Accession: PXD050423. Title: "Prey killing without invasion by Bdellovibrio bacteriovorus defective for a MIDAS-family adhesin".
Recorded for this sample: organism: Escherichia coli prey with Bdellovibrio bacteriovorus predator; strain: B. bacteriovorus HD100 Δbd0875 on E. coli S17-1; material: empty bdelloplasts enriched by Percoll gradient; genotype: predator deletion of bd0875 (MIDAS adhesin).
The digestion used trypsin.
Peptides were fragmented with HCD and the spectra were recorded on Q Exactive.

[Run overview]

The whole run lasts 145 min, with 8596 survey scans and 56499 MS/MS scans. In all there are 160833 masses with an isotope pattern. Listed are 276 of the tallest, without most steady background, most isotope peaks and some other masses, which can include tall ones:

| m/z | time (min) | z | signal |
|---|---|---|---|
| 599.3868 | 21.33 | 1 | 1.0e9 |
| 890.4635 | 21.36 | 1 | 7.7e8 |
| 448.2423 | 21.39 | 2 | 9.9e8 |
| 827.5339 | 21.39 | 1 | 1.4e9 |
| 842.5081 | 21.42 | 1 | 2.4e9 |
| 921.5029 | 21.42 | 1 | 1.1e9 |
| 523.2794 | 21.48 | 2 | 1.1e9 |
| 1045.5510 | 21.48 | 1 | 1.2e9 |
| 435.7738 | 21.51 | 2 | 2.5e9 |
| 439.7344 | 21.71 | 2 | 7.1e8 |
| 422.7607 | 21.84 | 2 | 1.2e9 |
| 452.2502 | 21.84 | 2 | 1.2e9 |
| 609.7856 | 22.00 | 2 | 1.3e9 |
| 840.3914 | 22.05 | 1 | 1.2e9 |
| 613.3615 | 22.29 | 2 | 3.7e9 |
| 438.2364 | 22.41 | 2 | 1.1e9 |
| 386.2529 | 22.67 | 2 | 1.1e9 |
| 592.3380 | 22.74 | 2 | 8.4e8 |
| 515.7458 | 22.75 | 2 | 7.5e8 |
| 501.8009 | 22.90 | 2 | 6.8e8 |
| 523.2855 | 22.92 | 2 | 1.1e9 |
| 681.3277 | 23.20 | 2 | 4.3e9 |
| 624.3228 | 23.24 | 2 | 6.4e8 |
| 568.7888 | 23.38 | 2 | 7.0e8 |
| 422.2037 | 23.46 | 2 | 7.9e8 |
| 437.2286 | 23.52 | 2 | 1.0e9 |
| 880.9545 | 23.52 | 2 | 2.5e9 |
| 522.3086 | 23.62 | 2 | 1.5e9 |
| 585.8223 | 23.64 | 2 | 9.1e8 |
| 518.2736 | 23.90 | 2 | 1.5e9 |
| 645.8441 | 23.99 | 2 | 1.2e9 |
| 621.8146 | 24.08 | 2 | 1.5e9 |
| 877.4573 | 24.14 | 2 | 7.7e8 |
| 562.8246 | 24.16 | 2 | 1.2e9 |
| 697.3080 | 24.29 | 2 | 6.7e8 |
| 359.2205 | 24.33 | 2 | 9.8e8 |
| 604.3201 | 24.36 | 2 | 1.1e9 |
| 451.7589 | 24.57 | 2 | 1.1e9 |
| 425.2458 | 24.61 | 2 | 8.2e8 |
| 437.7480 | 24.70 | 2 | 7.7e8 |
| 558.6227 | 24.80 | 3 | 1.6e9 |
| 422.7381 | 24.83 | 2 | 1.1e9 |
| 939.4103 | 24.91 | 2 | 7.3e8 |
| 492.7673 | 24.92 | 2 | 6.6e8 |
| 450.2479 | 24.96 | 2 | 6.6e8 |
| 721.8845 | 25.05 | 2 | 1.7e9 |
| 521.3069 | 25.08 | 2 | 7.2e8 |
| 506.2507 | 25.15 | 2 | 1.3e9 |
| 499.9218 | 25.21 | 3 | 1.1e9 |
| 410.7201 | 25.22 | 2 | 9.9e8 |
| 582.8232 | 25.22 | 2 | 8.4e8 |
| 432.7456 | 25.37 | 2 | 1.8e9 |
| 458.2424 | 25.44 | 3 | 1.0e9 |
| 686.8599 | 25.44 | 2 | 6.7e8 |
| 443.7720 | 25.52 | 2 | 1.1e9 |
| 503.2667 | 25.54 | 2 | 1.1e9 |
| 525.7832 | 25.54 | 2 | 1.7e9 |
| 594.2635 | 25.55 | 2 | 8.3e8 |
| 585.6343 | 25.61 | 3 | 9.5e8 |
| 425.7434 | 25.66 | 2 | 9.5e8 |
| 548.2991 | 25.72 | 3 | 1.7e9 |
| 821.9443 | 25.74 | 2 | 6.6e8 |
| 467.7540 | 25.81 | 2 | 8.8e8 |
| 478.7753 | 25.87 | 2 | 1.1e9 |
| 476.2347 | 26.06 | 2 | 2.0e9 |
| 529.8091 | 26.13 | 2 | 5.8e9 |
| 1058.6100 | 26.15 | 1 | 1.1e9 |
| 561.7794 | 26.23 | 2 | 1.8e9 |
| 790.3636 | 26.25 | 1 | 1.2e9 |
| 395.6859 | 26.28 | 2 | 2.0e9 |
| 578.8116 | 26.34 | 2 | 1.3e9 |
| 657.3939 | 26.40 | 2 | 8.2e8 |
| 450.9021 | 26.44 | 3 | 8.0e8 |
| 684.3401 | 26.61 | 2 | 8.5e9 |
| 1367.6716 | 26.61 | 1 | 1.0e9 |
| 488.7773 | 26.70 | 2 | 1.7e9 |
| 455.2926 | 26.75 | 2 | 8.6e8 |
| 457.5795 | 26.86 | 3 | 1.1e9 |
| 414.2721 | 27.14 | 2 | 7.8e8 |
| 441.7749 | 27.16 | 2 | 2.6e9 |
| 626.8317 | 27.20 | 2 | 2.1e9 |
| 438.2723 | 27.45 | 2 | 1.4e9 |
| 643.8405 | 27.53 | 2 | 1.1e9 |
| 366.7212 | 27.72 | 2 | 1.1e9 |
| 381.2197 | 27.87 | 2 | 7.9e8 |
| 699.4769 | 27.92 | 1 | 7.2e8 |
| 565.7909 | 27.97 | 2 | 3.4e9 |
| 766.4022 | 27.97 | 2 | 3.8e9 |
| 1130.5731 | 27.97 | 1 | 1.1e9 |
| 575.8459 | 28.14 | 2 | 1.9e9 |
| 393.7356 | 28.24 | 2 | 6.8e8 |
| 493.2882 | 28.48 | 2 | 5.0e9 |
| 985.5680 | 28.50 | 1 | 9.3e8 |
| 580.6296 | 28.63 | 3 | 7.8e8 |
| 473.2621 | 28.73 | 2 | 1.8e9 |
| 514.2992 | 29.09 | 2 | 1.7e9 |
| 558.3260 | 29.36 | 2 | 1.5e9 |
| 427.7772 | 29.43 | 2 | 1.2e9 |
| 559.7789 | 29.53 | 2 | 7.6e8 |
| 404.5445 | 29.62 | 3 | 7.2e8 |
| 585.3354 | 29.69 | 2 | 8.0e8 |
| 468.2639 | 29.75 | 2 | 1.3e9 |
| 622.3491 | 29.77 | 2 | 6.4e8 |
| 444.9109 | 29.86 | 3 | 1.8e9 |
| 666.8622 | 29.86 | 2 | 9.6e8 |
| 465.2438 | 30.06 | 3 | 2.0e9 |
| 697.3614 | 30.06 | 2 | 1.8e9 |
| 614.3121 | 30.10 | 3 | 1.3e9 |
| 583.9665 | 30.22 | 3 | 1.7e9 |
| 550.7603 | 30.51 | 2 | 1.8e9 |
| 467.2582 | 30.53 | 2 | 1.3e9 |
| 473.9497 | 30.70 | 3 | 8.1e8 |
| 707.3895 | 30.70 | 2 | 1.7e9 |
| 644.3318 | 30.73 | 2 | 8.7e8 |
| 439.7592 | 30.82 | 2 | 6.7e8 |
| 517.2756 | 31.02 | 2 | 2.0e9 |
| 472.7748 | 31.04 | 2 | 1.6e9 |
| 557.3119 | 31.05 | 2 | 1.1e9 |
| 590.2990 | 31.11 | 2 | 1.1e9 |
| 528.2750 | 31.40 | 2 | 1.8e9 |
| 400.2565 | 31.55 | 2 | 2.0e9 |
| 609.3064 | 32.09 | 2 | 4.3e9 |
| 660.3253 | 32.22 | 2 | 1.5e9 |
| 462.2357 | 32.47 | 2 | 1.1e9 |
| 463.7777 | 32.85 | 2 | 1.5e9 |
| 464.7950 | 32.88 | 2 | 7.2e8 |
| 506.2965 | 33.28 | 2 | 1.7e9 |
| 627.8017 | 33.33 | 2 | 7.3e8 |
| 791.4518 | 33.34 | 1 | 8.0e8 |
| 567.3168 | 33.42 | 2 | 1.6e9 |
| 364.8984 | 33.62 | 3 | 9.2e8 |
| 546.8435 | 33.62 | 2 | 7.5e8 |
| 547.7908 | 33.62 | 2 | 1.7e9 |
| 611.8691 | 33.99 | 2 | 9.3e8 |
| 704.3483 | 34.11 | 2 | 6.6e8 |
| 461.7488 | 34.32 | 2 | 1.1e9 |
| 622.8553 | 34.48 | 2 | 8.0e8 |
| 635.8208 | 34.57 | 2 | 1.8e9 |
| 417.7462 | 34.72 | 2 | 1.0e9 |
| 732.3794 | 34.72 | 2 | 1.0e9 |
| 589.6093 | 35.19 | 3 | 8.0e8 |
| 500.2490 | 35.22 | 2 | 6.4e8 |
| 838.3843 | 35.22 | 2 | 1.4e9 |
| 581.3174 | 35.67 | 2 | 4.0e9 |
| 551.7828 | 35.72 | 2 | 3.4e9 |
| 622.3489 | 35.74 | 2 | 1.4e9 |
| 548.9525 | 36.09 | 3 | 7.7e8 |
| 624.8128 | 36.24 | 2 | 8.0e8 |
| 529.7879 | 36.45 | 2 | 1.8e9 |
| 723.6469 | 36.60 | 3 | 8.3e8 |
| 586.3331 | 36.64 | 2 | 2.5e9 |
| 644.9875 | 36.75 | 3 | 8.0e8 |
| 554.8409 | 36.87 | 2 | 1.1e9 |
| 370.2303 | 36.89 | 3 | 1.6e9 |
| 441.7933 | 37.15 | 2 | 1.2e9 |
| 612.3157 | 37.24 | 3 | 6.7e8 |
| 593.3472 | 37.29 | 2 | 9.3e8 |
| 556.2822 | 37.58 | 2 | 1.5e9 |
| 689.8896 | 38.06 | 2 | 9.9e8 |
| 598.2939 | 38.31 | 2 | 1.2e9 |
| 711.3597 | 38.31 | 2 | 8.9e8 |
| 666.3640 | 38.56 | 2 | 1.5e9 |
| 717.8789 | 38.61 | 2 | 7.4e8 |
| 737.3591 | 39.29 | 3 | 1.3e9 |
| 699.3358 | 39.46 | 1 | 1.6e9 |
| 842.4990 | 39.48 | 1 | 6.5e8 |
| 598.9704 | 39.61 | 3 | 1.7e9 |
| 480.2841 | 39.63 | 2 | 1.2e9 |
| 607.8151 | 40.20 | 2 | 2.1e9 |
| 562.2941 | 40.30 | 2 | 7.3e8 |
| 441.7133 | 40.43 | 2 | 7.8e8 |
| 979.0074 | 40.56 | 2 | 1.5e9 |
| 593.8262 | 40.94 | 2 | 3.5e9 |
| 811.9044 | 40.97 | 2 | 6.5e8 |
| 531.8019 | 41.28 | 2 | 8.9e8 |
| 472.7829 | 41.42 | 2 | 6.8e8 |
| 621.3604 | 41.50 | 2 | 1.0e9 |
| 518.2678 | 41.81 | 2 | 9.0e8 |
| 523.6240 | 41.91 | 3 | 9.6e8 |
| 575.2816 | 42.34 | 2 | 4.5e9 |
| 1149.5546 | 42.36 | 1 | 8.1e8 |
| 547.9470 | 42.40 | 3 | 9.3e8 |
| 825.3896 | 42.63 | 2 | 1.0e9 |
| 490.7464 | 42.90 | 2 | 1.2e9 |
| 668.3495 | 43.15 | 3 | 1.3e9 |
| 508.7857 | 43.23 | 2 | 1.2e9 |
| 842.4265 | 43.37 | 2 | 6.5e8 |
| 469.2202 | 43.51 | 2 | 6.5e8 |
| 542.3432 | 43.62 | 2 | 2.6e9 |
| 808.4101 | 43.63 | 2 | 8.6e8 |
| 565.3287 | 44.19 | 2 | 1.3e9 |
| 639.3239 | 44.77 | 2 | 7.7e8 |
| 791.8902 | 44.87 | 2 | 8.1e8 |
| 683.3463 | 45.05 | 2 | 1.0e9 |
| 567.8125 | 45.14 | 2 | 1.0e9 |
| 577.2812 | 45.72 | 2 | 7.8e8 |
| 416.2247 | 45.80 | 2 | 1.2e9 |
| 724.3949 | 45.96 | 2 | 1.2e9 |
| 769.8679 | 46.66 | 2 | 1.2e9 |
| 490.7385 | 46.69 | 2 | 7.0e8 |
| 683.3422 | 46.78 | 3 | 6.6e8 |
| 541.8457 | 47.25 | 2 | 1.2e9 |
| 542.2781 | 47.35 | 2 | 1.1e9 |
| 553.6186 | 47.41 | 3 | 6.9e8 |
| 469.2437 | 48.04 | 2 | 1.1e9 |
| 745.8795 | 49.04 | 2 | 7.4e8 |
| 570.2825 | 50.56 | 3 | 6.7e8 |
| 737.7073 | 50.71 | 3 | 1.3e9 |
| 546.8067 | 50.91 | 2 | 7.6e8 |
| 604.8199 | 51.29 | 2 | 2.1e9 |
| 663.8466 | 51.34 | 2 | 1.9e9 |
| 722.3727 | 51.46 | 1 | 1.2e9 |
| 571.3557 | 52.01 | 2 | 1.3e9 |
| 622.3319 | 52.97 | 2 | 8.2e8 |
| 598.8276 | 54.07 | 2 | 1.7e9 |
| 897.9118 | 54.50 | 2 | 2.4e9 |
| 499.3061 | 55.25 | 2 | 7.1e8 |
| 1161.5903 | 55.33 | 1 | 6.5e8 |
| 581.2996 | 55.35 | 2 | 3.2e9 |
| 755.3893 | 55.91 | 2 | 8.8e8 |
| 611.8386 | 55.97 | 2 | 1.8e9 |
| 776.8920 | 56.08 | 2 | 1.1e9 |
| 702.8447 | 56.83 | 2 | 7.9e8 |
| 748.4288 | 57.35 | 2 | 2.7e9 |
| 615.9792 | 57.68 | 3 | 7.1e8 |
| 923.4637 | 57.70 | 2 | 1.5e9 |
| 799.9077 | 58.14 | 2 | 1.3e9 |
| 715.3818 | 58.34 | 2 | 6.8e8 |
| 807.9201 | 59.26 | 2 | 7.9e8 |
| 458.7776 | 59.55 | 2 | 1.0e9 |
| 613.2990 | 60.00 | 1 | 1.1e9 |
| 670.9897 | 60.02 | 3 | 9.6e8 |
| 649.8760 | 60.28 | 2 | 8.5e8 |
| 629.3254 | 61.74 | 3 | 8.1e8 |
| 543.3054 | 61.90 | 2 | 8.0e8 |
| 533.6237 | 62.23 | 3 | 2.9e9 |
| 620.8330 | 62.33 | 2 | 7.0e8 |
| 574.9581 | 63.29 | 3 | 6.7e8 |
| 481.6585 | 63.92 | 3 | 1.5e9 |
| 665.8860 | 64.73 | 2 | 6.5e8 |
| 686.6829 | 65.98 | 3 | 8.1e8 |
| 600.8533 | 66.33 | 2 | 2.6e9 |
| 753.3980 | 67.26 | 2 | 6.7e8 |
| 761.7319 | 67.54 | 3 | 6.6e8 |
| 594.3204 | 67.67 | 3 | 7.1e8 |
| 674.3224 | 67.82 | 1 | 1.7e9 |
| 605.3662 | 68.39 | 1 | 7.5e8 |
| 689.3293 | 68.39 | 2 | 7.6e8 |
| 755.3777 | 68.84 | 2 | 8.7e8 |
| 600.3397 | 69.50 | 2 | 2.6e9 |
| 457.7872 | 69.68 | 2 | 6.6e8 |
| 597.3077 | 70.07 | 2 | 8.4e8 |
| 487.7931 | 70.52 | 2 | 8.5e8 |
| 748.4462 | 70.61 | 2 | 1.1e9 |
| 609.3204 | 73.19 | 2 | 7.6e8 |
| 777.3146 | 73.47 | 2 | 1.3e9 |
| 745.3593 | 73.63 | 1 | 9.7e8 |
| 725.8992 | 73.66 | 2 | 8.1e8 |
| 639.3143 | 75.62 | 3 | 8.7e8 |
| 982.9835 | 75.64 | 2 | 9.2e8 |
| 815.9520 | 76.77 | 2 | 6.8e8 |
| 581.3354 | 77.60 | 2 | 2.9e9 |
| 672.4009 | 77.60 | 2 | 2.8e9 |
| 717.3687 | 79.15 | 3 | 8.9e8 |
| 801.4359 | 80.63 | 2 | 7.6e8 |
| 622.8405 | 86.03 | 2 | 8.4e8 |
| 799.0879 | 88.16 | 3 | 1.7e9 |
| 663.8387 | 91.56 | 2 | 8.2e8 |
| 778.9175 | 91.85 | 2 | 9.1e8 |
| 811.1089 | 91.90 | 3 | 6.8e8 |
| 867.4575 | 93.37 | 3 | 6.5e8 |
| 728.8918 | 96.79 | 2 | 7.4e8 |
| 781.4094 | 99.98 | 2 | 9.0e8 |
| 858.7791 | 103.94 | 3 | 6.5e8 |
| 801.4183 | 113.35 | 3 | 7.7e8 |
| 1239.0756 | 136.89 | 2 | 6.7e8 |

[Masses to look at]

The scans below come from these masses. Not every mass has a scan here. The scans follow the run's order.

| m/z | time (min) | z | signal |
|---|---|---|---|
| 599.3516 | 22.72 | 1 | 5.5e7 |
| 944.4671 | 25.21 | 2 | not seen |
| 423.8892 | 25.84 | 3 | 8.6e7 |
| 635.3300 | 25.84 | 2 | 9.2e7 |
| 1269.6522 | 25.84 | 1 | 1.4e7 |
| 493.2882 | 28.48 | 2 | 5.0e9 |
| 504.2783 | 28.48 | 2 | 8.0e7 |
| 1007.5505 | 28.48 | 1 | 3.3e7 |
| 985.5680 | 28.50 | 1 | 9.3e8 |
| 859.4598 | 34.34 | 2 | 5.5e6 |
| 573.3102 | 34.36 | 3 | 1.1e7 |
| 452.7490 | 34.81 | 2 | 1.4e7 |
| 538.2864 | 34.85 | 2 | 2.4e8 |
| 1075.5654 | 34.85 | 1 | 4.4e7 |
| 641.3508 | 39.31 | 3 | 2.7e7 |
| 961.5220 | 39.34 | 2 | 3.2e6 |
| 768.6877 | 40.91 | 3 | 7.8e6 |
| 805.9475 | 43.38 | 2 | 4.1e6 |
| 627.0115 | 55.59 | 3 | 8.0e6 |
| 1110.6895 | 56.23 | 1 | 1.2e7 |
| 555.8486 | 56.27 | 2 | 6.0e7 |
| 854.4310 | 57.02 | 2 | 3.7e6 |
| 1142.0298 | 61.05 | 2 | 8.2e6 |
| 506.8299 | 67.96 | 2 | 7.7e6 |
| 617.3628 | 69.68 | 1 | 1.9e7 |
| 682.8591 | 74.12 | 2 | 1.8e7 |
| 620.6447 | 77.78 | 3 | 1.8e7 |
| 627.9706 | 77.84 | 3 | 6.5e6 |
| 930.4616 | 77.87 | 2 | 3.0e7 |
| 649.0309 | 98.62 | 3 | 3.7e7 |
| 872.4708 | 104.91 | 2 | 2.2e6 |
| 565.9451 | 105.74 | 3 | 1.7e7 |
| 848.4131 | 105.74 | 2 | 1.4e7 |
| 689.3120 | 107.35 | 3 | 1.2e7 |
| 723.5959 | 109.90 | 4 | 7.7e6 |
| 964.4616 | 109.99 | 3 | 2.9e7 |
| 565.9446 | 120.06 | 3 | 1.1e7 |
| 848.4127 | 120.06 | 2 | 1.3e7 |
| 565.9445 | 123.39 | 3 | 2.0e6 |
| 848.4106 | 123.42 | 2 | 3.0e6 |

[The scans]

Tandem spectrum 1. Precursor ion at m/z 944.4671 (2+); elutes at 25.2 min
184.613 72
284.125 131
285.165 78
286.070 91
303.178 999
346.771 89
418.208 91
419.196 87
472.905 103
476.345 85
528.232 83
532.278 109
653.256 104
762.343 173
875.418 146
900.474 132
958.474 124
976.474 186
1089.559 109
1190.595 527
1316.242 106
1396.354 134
Peptide matches:
1. LPEGYHTLTLTQDDQR picked at isotope +1, probability 90%
Labelled peaks:
- 284.125: int. PEG
- 303.178: y2
- 418.208: y3
- 762.343: y6
- 875.418: y7
- 958.474: y8-H2O
- 976.474: y8
- 1089.559: y9
- 1190.595: y10

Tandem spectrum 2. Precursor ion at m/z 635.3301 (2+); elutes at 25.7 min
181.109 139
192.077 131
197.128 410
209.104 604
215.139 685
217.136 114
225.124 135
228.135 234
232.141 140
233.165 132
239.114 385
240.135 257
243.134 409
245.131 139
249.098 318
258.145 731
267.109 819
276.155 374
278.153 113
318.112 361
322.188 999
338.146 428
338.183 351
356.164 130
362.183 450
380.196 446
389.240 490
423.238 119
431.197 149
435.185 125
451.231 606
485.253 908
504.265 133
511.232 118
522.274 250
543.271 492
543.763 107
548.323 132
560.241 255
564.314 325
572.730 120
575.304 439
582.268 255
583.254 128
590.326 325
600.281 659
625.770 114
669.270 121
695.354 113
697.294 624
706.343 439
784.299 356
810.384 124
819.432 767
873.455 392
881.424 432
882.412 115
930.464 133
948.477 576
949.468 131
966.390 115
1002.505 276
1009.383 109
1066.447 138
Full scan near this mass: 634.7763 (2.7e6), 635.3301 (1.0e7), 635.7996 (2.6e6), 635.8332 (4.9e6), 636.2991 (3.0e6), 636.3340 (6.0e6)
Peptide matches:
1. IAHELMADLEK, probability 99%
Labelled peaks:
- 258.145: y2-H2O
- 276.155: y2
- 318.112: int. MAD
- 322.188: b3
- 338.146: int. AHE
- 362.183: int. HEL-H2O
- 380.196: int. HEL
- 389.240: y3
- 423.238: a4
- 431.197: int. LMAD
- 451.231: b4
- 504.265: y4
- 511.232: int. HELM
- 543.271: y9++
- 564.314: b5
- 575.304: y5
- 695.354: b6
- 706.343: y6
- 819.432: y7
- 881.424: b8
- 930.464: y8-H2O
- 948.477: y8

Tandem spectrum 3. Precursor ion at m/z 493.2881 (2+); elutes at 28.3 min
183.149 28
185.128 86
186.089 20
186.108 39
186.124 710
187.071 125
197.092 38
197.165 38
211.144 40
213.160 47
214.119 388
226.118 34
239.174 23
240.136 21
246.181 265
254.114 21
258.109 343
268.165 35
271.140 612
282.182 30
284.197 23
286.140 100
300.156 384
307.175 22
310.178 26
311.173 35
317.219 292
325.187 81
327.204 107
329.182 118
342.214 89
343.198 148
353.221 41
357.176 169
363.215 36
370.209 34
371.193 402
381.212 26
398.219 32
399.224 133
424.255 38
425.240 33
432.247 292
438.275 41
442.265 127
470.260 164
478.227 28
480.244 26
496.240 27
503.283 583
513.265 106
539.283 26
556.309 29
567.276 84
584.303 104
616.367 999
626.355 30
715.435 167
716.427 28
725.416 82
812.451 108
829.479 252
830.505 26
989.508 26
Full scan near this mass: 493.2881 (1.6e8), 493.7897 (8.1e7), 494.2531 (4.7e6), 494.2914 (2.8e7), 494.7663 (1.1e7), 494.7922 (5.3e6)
Peptide matches:
1. GVNVLADAVK, probability 99%
Labelled peaks:
- 185.128: int. LA
- 186.124: int. VN-CO
- 187.071: int. AD
- 213.160: int. VL
- 214.119: int. VN
- 246.181: y2
- 254.114: b3-NH3
- 258.109: int. ADA
- 271.140: b3
- 284.197: int. VLA
- 286.140: int. DAV
- 300.156: int. LAD
- 317.219: y3
- 327.204: int. NVL
- 342.214: a4
- 357.176: int. ADAV
- 370.209: b4
- 371.193: int. LADA
- 399.224: int. VLAD
- 432.247: y4
- 503.283: y5
- 616.367: y6
- 715.435: y7
- 812.451: y8-NH3
- 829.479: y8

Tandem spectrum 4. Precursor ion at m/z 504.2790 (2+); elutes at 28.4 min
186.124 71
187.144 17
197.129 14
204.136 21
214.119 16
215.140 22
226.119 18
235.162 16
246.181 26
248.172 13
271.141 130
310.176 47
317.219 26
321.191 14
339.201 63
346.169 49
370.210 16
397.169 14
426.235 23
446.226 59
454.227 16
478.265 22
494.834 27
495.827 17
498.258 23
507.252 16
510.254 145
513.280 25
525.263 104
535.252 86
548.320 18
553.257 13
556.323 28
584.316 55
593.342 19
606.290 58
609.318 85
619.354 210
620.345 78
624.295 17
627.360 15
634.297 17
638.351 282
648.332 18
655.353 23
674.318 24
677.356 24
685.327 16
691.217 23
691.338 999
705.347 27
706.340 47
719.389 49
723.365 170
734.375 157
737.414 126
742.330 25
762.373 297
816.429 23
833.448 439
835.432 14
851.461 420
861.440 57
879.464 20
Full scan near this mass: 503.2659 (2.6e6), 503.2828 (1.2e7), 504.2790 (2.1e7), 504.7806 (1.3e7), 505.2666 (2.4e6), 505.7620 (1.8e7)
Compared with scan 3, the neutral mass is about 21.98 Da heavier. Recurring here: that scan's b3, b4, y2 and y3. Shifted by that mass: scan 3's y4 to 454.227, y5 to 525.263, y6 to 638.351, y7 to 737.414, y8 to 851.461.
Peptide matches:
1. GVNVLADAVK and a sodium ion in place of a proton (+21.982 Da), position not fixed by the fragments, probability 90%
Labelled peaks:
- 186.124: int. VN-CO
- 214.119: int. VN
- 246.181: y2
- 271.141: b3
- 317.219: y3
- 370.210: b4
- 426.235: y8++
- 454.227: y4
- 507.252: y5-H2O
- 525.263: y5
- 620.345: y6-H2O
- 638.351: y6
- 674.318: b7-NH3
- 691.338: b7
- 737.414: y7
- 762.373: b8
- 833.448: y8-H2O
- 851.461: y8
- 861.440: b9

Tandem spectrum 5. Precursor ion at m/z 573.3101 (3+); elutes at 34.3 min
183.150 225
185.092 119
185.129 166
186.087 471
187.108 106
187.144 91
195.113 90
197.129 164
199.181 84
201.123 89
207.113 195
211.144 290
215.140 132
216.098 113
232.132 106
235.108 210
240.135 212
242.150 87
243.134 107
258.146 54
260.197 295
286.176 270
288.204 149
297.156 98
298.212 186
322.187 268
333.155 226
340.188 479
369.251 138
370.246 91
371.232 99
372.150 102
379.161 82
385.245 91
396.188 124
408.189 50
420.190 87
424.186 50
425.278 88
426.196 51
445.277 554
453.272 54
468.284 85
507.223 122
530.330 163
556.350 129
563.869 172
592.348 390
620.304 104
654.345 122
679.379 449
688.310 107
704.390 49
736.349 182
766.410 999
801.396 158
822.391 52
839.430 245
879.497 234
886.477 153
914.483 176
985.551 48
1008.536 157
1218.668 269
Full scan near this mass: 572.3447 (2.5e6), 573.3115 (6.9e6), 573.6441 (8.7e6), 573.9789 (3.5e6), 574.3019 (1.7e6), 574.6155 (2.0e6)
Peptide matches:
1. NAGEKPLEISSFGQLK, probability 99%
Labelled peaks:
- 183.150: int. PL-CO
- 186.087: b2
- 201.123: int. IS
- 207.113: int. SF-CO
- 211.144: int. PL
- 215.140: int. LE-CO
- 235.108: int. SF
- 240.135: int. EK-H2O
- 242.150: int. QL
- 243.134: int. LE
- 258.146: int. EK
- 260.197: y2
- 333.155: int. FGQ
- 340.188: y6++
- 370.246: y3-H2O
- 371.232: y3-NH3
- 372.150: b4
- 379.161: int. SSFG
- 420.190: int. SFGQ
- 445.277: y4
- 453.272: int. PLEI
- 468.284: int. EKPL
- 592.348: y5
- 679.379: y6
- 766.410: y7
- 822.391: b8-NH3
- 839.430: b8
- 879.497: y8
- 1008.536: y9
- 1218.668: y11

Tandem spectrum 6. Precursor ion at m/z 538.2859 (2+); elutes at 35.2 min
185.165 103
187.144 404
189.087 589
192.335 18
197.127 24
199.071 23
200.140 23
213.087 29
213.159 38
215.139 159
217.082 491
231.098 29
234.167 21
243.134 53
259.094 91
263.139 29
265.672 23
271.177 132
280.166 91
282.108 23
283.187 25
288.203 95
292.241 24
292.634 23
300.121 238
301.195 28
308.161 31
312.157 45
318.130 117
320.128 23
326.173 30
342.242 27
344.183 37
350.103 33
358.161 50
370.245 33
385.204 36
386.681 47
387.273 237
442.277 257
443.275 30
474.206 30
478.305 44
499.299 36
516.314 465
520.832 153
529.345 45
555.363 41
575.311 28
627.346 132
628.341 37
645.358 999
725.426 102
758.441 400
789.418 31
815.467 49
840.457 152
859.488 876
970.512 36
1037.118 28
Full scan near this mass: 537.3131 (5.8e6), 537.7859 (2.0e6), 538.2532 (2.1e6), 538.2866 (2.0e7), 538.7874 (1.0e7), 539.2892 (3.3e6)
Peptide matches:
1. SETLEEVLR, probability 99%
Labelled peaks:
- 185.165: int. VL-CO
- 187.144: int. TL-CO
- 189.087: a2
- 197.127: int. TL-H2O
- 199.071: b2-H2O
- 213.087: int. ET-H2O
- 213.159: int. VL
- 215.139: int. TL
- 217.082: b2
- 231.098: int. ET
- 243.134: int. LE
- 259.094: int. EE
- 271.177: y2-NH3
- 288.203: y2
- 300.121: b3-H2O
- 318.130: b3
- 326.173: int. ETL-H2O
- 344.183: int. ETL
- 358.161: int. EEV
- 370.245: y3-NH3
- 387.273: y3
- 516.314: y4
- 627.346: y5-H2O
- 645.358: y5
- 758.441: y6
- 859.488: y7

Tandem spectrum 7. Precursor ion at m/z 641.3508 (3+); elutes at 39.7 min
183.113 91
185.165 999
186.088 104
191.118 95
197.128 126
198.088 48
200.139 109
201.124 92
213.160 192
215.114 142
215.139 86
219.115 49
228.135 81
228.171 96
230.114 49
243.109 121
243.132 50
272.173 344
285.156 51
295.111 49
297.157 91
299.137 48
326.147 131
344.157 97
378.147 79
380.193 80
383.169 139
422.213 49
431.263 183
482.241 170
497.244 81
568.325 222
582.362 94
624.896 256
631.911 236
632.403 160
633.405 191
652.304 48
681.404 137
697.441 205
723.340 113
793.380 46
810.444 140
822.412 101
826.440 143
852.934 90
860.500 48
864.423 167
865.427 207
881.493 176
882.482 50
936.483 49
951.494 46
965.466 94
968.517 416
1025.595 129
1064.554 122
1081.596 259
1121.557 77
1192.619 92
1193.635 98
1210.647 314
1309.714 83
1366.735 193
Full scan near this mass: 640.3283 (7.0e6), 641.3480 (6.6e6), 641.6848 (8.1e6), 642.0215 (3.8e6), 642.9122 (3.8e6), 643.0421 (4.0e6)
Peptide matches:
1. IVGGGATGVELSAELHNAVK, probability 99%
Labelled peaks:
- 183.113: int. LS-H2O
- 185.165: a2
- 186.088: int. NA
- 201.124: int. LS
- 213.160: b2
- 215.139: int. EL-CO
- 228.171: y2-H2O
- 230.114: int. GAT
- 243.109: int. GGGA
- 243.132: int. EL
- 285.156: int. NAV
- 380.193: int. ELH
- 422.213: int. HNAV
- 431.263: y4
- 568.325: y5
- 681.404: y6
- 810.444: y7
- 881.493: y8
- 951.494: y9-NH3
- 968.517: y9
- 1081.596: y10
- 1192.619: y11-H2O
- 1210.647: y11
- 1309.714: y12
- 1366.735: y13

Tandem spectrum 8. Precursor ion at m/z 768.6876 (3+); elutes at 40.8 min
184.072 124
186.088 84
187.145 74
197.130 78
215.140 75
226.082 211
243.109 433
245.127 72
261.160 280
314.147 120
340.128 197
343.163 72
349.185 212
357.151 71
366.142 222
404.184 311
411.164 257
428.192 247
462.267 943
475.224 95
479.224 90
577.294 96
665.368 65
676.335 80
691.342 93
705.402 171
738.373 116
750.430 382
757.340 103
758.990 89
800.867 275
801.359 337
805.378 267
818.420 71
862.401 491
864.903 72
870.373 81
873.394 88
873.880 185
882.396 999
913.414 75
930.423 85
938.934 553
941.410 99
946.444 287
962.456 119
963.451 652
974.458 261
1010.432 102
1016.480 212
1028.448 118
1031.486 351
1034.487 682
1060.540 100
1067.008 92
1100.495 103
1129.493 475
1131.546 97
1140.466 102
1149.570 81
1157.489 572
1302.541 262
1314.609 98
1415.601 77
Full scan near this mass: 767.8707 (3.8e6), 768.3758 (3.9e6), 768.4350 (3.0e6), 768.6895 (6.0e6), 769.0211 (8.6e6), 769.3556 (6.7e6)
Peptide matches: no peptide assigned

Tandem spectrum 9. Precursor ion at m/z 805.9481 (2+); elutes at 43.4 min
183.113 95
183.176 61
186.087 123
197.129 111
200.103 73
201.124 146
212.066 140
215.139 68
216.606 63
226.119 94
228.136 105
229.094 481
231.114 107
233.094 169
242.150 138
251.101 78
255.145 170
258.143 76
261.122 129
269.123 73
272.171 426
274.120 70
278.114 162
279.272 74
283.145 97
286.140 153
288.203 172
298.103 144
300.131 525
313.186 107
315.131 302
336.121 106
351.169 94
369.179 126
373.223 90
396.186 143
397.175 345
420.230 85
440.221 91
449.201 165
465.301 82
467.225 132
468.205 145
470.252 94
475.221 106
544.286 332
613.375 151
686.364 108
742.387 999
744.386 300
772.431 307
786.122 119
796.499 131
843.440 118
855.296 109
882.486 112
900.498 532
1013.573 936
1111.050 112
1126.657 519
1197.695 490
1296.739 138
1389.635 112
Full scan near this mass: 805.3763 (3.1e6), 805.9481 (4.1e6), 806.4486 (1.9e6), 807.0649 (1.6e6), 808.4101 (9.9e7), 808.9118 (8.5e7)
Peptide matches:
1. QGEVAILQTQGLTPR, probability 99%
Labelled peaks:
- 186.087: b2
- 197.129: int. LT-H2O
- 215.139: int. LT
- 242.150: int. LQ
- 255.145: y2-NH3
- 272.171: y2
- 286.140: int. GEV
- 298.103: b3-NH3
- 315.131: b3
- 373.223: y3
- 396.186: b4-H2O
- 397.175: b4-NH3
- 467.225: b5-H2O
- 468.205: b5-NH3
- 772.431: y7
- 882.486: y8-H2O
- 900.498: y8
- 1013.573: y9
- 1126.657: y10
- 1197.695: y11

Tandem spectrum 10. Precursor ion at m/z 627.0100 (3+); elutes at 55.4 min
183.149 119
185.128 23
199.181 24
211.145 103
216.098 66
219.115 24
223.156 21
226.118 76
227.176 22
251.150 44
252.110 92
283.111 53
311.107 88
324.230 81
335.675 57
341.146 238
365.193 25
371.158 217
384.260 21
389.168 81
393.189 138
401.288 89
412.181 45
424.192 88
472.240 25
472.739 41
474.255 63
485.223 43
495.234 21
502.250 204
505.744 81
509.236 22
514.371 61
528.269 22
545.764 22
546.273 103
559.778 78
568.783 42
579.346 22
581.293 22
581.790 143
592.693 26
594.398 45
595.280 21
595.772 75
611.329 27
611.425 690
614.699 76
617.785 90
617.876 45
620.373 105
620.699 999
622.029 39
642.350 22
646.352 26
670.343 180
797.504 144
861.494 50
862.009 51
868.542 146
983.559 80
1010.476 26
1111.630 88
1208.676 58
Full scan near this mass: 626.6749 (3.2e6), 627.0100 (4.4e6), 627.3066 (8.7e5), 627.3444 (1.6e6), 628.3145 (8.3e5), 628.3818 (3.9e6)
Peptide matches:
1. HNHLPAPGADAWPILIR picked at isotope +1, probability 99%
Labelled peaks:
- 183.149: int. LP-CO
- 199.181: int. IL-CO
- 211.145: int. LP
- 223.156: int. HL-CO
- 226.118: int. APG
- 227.176: int. IL
- 251.150: int. HL
- 252.110: b2
- 324.230: int. PIL
- 335.675: b6++
- 341.146: int. PGAD
- 365.193: int. NHL
- 371.158: b3-H2O
- 384.260: y3-NH3
- 389.168: b3
- 401.288: y3
- 412.181: int. PGADA
- 474.255: a4
- 485.223: b4-NH3
- 502.250: b4
- 505.744: b10++
- 509.236: int. PAPGAD
- 514.371: y4
- 581.293: b5-H2O
- 594.398: y5-NH3
- 611.425: y5
- 642.350: a6
- 670.343: b6
- 797.504: y6
- 868.542: y7
- 983.559: y8
- 1010.476: b10
- 1111.630: y10
- 1208.676: y11

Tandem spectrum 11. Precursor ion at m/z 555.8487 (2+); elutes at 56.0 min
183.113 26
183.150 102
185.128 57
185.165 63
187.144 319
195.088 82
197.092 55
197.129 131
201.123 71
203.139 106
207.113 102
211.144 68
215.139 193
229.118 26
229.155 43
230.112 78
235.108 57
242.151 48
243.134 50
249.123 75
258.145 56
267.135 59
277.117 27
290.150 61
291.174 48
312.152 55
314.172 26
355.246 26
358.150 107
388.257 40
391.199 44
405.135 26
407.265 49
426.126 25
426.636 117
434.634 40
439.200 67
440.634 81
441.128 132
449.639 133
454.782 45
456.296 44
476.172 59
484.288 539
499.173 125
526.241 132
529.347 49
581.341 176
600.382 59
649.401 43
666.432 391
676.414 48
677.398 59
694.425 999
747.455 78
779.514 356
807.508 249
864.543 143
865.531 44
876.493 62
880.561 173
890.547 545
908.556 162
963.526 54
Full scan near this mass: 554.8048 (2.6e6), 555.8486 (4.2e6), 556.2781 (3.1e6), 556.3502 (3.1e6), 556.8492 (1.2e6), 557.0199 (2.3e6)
Peptide matches:
1. RVVEPLITLA, probability 99%
Labelled peaks:
- 185.128: y2-H2O
- 203.139: y2
- 291.174: b5++
- 355.246: b3
- 454.782: b8++
- 456.296: a4
- 484.288: b4
- 581.341: b5
- 666.432: a6
- 676.414: b6-H2O
- 677.398: b6-NH3
- 694.425: b6
- 779.514: a7
- 807.508: b7
- 880.561: a8
- 890.547: b8-H2O
- 908.556: b8

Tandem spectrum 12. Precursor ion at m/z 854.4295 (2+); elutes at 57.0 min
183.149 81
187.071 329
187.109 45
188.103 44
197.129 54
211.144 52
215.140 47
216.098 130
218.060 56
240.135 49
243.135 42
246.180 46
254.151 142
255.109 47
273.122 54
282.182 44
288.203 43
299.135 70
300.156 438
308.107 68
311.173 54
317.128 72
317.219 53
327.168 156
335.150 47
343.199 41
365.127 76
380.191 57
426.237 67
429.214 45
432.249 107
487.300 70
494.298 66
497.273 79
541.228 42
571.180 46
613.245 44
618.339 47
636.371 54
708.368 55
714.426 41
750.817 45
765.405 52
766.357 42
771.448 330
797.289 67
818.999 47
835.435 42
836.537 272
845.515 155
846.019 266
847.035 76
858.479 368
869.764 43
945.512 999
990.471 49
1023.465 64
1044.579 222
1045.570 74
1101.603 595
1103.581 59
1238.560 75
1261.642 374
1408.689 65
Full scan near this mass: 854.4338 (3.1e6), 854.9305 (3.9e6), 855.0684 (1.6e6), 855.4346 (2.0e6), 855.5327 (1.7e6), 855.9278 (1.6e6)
Peptide matches:
1. EGIFC(cam)GVSSGGAVAGALR, probability 99%
Labelled peaks:
- 187.071: b2
- 187.109: int. VS
- 218.060: int. C(cam)G
- 273.122: int. SGGA
- 288.203: y2
- 300.156: b3
- 308.107: int. FC(cam)
- 317.128: int. C(cam)GV
- 365.127: int. FC(cam)G
- 429.214: b4-H2O
- 487.300: y5
- 714.426: y8
- 771.448: y9
- 858.479: y10
- 945.512: y11
- 1044.579: y12
- 1101.603: y13
- 1261.642: y14
- 1408.689: y15

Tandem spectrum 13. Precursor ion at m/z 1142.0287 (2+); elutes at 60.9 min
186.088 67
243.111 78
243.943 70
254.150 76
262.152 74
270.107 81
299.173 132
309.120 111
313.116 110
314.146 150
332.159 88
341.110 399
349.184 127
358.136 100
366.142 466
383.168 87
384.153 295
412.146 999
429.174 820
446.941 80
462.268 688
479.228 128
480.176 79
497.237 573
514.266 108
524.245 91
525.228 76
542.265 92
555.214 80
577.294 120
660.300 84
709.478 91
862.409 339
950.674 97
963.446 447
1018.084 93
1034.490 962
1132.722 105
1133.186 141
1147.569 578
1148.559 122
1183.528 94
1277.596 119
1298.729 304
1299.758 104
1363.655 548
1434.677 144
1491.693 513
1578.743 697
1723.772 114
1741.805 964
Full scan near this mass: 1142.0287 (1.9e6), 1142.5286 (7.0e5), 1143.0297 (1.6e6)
Peptide matches:
1. NGAN(deam)AIYSGASEIATGNNDLSSR, probability 55%
2. N(deam)GANAIYSGASEIATGNNDLSSR, probability 40%
Positional isomers that this scan does not fully resolve.
Labelled peaks for the first candidate:
- 243.111: b3
- 262.152: y2
- 332.159: y3-NH3
- 341.110: b4-NH3
- 349.184: y3
- 358.136: b4
- 412.146: b5-NH3
- 429.174: b5
- 462.268: y4
- 514.266: a6
- 524.245: b6-H2O
- 525.228: b6-NH3
- 542.265: b6
- 577.294: y5
- 862.409: y8
- 963.446: y9
- 1034.490: y10
- 1147.569: y11
- 1363.655: y13
- 1434.677: y14
- 1491.693: y15
- 1578.743: y16
- 1723.772: y17-H2O
- 1741.805: y17

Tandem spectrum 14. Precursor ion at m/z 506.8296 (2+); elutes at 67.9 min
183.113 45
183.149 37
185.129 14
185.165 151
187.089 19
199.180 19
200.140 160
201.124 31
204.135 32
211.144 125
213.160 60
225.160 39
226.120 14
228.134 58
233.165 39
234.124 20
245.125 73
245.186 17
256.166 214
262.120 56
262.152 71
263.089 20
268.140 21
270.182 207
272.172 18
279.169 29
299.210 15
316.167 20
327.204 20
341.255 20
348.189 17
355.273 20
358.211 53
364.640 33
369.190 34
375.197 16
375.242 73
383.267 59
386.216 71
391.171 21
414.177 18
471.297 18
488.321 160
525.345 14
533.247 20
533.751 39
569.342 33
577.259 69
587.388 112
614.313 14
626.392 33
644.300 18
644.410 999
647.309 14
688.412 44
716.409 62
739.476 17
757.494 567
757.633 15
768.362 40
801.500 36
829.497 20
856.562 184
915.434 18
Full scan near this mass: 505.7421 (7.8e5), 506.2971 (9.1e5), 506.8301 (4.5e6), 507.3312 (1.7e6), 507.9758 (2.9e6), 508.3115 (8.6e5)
Peptide matches:
1. GVVLGVLLSR, probability 99%
Labelled peaks:
- 183.113: int. LS-H2O
- 185.165: int. VL-CO
- 201.124: int. LS
- 213.160: int. VL
- 245.125: y2-NH3
- 256.166: b3
- 262.152: y2
- 270.182: int. VLG
- 358.211: y3-NH3
- 383.267: int. LGVL
- 471.297: y4-NH3
- 488.321: y4
- 525.345: b6
- 587.388: y5
- 644.410: y6
- 739.476: y7-H2O
- 757.494: y7
- 856.562: y8

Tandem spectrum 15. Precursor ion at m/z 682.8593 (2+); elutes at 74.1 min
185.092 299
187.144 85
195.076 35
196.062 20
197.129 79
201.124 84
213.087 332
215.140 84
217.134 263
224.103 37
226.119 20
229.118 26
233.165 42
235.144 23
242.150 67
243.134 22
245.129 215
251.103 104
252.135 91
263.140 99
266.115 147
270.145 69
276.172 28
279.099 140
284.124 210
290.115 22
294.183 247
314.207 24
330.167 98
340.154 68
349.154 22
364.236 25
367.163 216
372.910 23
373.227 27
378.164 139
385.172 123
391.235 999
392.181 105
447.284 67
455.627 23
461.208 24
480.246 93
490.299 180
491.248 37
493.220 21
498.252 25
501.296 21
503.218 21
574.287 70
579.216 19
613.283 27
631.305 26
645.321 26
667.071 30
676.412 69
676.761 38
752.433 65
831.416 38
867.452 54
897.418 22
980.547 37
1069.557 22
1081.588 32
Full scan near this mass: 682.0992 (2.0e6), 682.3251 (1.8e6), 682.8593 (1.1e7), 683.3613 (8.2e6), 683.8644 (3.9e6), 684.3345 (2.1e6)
Peptide matches:
1. DPATLDYVVPFK, probability 99%
Labelled peaks:
- 185.092: a2
- 187.144: int. TL-CO
- 195.076: b2-H2O
- 197.129: int. VP
- 201.124: int. LD-CO
- 213.087: b2
- 215.140: int. TL
- 217.134: int. PF-CO
- 229.118: int. LD
- 235.144: int. YV-CO
- 245.129: int. PF
- 251.103: int. DY-CO
- 252.135: int. PAT-H2O
- 263.140: int. YV
- 266.115: b3-H2O
- 270.145: int. PAT
- 276.172: y2-H2O
- 279.099: int. DY
- 284.124: b3
- 294.183: y2
- 330.167: int. TLD
- 367.163: b4-H2O
- 378.164: int. DYV
- 385.172: b4
- 391.235: y3
- 392.181: int. LDY
- 480.246: b5-H2O
- 490.299: y4
- 491.248: int. LDYV
- 498.252: b5
- 613.283: b6
- 752.433: y6
- 867.452: y7
- 980.547: y8
- 1081.588: y9

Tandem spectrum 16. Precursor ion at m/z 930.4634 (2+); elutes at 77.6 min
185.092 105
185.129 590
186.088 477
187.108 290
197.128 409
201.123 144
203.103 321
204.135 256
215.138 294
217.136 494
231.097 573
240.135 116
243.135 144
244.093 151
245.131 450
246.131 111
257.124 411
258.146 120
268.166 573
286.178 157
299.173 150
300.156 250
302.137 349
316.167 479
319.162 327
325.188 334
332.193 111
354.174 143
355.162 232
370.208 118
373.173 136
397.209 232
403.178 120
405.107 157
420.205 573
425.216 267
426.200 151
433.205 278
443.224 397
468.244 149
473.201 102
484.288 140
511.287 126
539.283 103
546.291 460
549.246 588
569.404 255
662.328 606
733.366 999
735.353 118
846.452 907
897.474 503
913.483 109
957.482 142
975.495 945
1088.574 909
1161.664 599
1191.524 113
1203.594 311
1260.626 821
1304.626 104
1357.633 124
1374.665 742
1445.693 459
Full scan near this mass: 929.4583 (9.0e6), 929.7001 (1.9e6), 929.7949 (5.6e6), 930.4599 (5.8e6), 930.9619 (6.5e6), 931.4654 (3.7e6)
Peptide matches:
1. ALTEANGDIELAIENMR, probability 99%
Labelled peaks:
- 185.129: b2
- 186.088: int. AN
- 197.128: int. LT-H2O
- 203.103: int. TE-CO
- 215.138: int. LT
- 231.097: int. TE
- 243.135: int. IE
- 244.093: int. EN
- 268.166: b3-H2O
- 286.178: b3
- 302.137: int. TEA
- 397.209: b4-H2O
- 403.178: y3-NH3
- 420.205: y3
- 468.244: b5-H2O
- 549.246: y4
- 662.328: y5
- 733.366: y6
- 846.452: y7
- 957.482: y8-H2O
- 975.495: y8
- 1088.574: y9
- 1203.594: y10
- 1260.626: y11
- 1357.633: y12-NH3
- 1374.665: y12
- 1445.693: y13

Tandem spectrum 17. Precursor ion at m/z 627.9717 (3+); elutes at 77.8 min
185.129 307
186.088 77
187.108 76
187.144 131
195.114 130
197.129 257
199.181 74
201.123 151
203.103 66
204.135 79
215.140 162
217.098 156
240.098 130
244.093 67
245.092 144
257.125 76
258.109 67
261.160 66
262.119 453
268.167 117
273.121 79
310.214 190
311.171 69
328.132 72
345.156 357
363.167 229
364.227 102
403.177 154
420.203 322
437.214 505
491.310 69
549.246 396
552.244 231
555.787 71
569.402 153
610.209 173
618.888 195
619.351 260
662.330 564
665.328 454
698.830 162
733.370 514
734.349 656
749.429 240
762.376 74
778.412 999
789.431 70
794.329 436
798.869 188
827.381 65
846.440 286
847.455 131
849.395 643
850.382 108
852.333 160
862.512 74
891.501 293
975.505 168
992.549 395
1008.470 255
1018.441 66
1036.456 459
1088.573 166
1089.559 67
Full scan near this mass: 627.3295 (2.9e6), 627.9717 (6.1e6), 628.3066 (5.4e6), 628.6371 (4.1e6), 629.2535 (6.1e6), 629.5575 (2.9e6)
Relative to scan 16, the neutral mass is about 21.98 Da heavier. The peaks in common include that scan's b2, y3, y4, y5, y6 and y9.
Peptide matches:
1. ALTEANGDIELAIENMR, carrying a sodium ion in place of a proton (+21.982 Da) at an undetermined site, probability 90%
Labelled peaks:
- 185.129: b2
- 268.167: b3-H2O
- 403.177: y3-NH3
- 420.203: y3
- 549.246: y4
- 662.330: y5
- 698.830: y12++
- 733.370: y6
- 734.349: y13++
- 794.329: b8
- 798.869: y14++
- 849.395: y15++
- 1018.441: b10-H2O
- 1036.456: b10
- 1088.573: y9

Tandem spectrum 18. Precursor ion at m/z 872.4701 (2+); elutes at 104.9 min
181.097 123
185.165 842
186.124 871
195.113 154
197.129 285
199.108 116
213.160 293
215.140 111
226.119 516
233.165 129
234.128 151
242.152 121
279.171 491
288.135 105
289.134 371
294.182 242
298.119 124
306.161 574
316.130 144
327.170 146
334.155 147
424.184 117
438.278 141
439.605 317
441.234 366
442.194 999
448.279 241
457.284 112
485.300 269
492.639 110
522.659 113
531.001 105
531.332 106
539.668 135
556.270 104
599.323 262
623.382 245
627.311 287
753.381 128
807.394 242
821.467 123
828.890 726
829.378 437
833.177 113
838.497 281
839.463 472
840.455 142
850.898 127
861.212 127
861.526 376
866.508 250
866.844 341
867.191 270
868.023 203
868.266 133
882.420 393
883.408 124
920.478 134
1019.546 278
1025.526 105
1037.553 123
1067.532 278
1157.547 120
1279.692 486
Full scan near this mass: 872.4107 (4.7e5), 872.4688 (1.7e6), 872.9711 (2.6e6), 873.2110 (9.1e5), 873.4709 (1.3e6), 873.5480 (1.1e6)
Peptide matches:
1. VLGKPQTDPTLEWFL, probability 85%
Labelled peaks:
- 185.165: a2
- 213.160: b2
- 279.171: y2
- 441.234: int. PTLE
- 442.194: int. PQTD
- 623.382: b6
- 627.311: int. PTLEW
- 839.463: b8
- 1019.546: b10-H2O
- 1037.553: b10
- 1279.692: b12

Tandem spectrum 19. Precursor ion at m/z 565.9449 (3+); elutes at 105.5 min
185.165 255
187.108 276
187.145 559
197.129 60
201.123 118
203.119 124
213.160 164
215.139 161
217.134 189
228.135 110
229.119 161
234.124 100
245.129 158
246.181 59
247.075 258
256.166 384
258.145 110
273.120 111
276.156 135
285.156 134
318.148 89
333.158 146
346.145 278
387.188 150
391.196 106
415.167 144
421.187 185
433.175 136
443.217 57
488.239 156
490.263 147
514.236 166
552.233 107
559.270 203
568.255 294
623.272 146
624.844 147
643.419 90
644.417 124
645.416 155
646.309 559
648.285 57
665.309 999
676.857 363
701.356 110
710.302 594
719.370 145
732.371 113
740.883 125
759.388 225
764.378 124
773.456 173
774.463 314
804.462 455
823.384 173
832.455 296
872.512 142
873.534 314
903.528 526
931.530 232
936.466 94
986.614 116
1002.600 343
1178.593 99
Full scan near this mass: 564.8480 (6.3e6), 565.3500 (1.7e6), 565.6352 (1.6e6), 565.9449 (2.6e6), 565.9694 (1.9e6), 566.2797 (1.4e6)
Peptide matches:
1. SVMDVVELISAM(ox)EEK, probability 99%
Labelled peaks:
- 187.108: b2
- 258.145: y2-H2O
- 276.156: y2
- 318.148: b3
- 387.188: y3-H2O
- 415.167: b4-H2O
- 433.175: b4
- 488.239: y4-CH4SO
- 514.236: b5-H2O
- 552.233: y4
- 559.270: y5-CH4SO
- 623.272: y5
- 710.302: y6
- 759.388: y7-CH4SO
- 823.384: y7
- 936.466: y8

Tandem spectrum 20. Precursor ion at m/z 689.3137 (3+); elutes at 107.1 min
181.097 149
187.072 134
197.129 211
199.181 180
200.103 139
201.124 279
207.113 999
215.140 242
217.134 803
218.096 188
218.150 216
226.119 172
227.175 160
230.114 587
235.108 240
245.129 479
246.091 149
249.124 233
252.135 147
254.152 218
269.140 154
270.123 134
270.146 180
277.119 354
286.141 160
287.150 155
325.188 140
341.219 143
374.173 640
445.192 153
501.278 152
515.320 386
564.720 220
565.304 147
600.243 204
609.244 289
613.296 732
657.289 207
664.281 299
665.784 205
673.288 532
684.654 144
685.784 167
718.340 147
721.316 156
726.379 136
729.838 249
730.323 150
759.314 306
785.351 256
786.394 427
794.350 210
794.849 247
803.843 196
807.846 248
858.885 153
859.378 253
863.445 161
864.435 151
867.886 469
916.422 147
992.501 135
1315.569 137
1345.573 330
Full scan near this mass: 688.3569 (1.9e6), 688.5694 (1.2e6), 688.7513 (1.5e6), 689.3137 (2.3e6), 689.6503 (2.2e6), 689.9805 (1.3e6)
Peptide matches:
1. YAPFEIPSEIYAQWDAK, carrying a calcium ion in place of two protons (+37.947 Da) at an undetermined site, probability 40%
Labelled peaks:
- 201.124: y2-NH3
- 207.113: a2
- 218.150: y2
- 235.108: b2
- 374.173: int. PFE
- 664.281: y11-H2O++
- 673.288: y11++
- 718.340: y6
- 721.316: y12-NH3++
- 729.838: y12++
- 785.351: y13-H2O++
- 794.350: y13++
- 794.849: y13++ isotope
- 858.885: y14-H2O++
- 859.378: y14-NH3++
- 867.886: y14++
- 916.422: y15++
- 1345.573: y11

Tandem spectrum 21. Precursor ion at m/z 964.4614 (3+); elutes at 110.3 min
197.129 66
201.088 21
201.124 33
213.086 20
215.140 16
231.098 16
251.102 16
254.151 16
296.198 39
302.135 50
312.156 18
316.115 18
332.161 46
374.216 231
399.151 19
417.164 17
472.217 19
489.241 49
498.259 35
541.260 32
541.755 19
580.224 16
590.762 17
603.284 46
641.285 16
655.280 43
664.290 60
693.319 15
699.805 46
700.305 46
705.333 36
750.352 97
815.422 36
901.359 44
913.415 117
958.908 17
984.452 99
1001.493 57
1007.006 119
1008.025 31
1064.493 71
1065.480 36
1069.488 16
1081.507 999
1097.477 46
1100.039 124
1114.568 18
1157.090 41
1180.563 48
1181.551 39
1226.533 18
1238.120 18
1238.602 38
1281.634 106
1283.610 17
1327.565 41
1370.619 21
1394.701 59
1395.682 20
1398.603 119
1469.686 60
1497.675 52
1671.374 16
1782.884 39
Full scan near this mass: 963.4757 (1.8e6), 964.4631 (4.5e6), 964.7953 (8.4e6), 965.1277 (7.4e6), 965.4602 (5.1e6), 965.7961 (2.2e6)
Peptide matches:
1. TAEDYLGEPVTEAVITVPAYFNDAQR with a sodium ion in place of a proton (+21.982 Da) (unlocalised), probability 90%
Labelled peaks:
- 197.129: int. PV
- 201.088: int. AE
- 201.124: int. VT
- 213.086: int. TE-H2O
- 215.140: int. IT
- 231.098: int. TE
- 302.135: b3
- 316.115: int. AED
- 332.161: int. PAY
- 374.216: y3
- 399.151: b4-H2O
- 417.164: b4
- 472.217: y4-NH3
- 489.241: y4
- 498.259: int. PVTEA
- 541.260: y9++
- 580.224: b5
- 603.284: y5
- 750.352: y6
- 901.359: b8
- 913.415: y7
- 984.452: y8
- 1064.493: y9-NH3
- 1069.488: a10
- 1081.507: y9
- 1097.477: b10
- 1100.039: y20++
- 1180.563: y10
- 1238.120: y22++
- 1281.634: y11
- 1327.565: b12
- 1394.701: y12
- 1395.682: y25++
- 1398.603: b13
- 1469.686: a14
- 1497.675: b14

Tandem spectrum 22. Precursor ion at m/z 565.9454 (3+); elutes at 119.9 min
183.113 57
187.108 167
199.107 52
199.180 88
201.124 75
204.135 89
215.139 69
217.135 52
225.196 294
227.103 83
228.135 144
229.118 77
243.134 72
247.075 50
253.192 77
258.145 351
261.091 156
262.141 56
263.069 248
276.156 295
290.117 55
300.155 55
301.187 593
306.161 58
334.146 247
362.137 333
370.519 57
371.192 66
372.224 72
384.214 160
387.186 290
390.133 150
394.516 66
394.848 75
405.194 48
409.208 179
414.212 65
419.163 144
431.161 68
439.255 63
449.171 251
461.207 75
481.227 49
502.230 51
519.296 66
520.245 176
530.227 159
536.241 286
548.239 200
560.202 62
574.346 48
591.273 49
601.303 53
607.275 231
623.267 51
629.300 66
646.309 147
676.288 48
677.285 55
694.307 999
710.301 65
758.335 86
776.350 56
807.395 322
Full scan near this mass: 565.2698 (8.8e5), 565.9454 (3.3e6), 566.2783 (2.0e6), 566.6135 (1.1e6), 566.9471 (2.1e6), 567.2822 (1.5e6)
Peptide matches:
1. SVM(ox)DVVELISAMEEK, probability 99%
Labelled peaks:
- 183.113: int. IS-H2O
- 187.108: b2
- 201.124: int. IS
- 215.139: int. EL-CO
- 229.118: int. VE
- 243.134: int. EL
- 258.145: y2-H2O
- 261.091: int. ME
- 263.069: int. M(ox)D
- 276.156: y2
- 290.117: int. SAM
- 334.146: b3
- 362.137: int. VM(ox)D
- 387.186: y3-H2O
- 390.133: int. MEE
- 405.194: y3
- 419.163: int. SAME
- 431.161: b4-H2O
- 449.171: b4
- 461.207: int. VM(ox)DV
- 520.245: a5
- 530.227: b5-H2O
- 536.241: y4
- 548.239: b5
- 607.275: y5
- 629.300: b6-H2O
- 677.285: y6-NH3
- 694.307: y6
- 758.335: b7-H2O
- 776.350: b7
- 807.395: y7

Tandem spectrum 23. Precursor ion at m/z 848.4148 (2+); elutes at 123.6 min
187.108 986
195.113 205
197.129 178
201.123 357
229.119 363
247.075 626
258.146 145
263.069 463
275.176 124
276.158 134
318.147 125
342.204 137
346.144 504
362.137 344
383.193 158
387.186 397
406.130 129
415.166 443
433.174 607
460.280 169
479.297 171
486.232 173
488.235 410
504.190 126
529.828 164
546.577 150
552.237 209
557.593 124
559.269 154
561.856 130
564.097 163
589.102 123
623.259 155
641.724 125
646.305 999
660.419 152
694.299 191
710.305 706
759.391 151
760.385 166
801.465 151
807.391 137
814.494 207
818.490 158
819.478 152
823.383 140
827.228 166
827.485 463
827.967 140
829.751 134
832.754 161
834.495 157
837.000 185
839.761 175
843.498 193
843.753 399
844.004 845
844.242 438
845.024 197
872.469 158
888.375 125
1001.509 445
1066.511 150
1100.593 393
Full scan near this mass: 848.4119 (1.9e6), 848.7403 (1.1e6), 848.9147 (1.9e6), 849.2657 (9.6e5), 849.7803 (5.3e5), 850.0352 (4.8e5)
Same neutral mass as scan 19, in a different charge state, but 18 min later. Shared peaks include that scan's b2, b3, b4, y2, y4, y5, y6 and y7.
Peptide matches:
1. SVMDVVELISAM(ox)EEK, probability 99%
Labelled peaks:
- 187.108: b2
- 258.146: y2-H2O
- 276.158: y2
- 318.147: b3
- 342.204: int. VEL
- 346.144: int. VMD
- 387.186: y3-H2O
- 406.130: int. M(ox)EE
- 415.166: b4-H2O
- 433.174: b4
- 488.235: y4-CH4SO
- 552.237: y4
- 559.269: y5-CH4SO
- 623.259: y5
- 646.305: y6-CH4SO
- 710.305: y6
- 759.391: y7-CH4SO
- 823.383: y7
- 872.469: y8-CH4SO
- 1001.509: y9-CH4SO

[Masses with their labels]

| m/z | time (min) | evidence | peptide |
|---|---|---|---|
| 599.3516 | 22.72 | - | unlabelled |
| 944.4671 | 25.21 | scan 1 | LPEGYHTLTLTQDDQR picked at isotope +1 |
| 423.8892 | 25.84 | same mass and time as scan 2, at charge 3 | IAHELMADLEK |
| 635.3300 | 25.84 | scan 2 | IAHELMADLEK |
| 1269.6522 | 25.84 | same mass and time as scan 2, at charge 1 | IAHELMADLEK |
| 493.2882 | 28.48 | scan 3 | GVNVLADAVK |
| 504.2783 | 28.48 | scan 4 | GVNVLADAVK + a sodium ion in place of a proton (+21.982 Da) (site open) |
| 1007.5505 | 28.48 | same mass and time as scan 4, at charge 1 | GVNVLADAVK plus a sodium ion in place of a proton (+21.982 Da), site not determined |
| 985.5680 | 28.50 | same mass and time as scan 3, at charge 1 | GVNVLADAVK |
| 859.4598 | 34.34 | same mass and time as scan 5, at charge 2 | NAGEKPLEISSFGQLK |
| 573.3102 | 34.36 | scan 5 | NAGEKPLEISSFGQLK |
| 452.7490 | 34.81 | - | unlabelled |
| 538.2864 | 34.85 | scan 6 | SETLEEVLR |
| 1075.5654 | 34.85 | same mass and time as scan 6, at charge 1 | SETLEEVLR |
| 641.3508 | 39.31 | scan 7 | IVGGGATGVELSAELHNAVK |
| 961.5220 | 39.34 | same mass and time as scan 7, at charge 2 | IVGGGATGVELSAELHNAVK |
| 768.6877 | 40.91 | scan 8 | unlabelled |
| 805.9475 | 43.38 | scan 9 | QGEVAILQTQGLTPR |
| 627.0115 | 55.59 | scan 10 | HNHLPAPGADAWPILIR picked at isotope +1 |
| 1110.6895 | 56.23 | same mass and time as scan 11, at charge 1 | RVVEPLITLA |
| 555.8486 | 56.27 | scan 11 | RVVEPLITLA |
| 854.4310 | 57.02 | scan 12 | EGIFC(cam)GVSSGGAVAGALR |
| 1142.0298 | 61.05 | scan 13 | NGAN(deam)AIYSGASEIATGNNDLSSR (site uncertain) |
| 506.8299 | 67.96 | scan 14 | GVVLGVLLSR |
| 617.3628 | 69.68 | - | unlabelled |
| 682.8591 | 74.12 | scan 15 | DPATLDYVVPFK |
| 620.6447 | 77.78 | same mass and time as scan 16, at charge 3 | ALTEANGDIELAIENMR |
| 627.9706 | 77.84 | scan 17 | ALTEANGDIELAIENMR, carrying a sodium ion in place of a proton (+21.982 Da) at an undetermined site |
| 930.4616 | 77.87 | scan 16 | ALTEANGDIELAIENMR |
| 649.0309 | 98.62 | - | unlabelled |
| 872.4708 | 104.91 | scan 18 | VLGKPQTDPTLEWFL |
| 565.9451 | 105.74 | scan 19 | SVMDVVELISAM(ox)EEK |
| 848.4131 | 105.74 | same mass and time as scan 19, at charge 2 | SVMDVVELISAM(ox)EEK |
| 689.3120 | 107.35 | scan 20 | YAPFEIPSEIYAQWDAK and a calcium ion in place of two protons (+37.947 Da), position not fixed by the fragments (only a guess) |
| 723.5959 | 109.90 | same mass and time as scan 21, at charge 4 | TAEDYLGEPVTEAVITVPAYFNDAQR and a sodium ion in place of a proton (+21.982 Da), position not fixed by the fragments |
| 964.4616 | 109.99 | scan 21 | TAEDYLGEPVTEAVITVPAYFNDAQR plus a sodium ion in place of a proton (+21.982 Da), site not determined |
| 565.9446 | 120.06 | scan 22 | SVM(ox)DVVELISAMEEK |
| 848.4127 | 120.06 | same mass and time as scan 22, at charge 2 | SVM(ox)DVVELISAMEEK |
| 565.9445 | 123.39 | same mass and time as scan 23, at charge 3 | SVMDVVELISAM(ox)EEK |
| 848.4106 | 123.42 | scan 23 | SVMDVVELISAM(ox)EEK |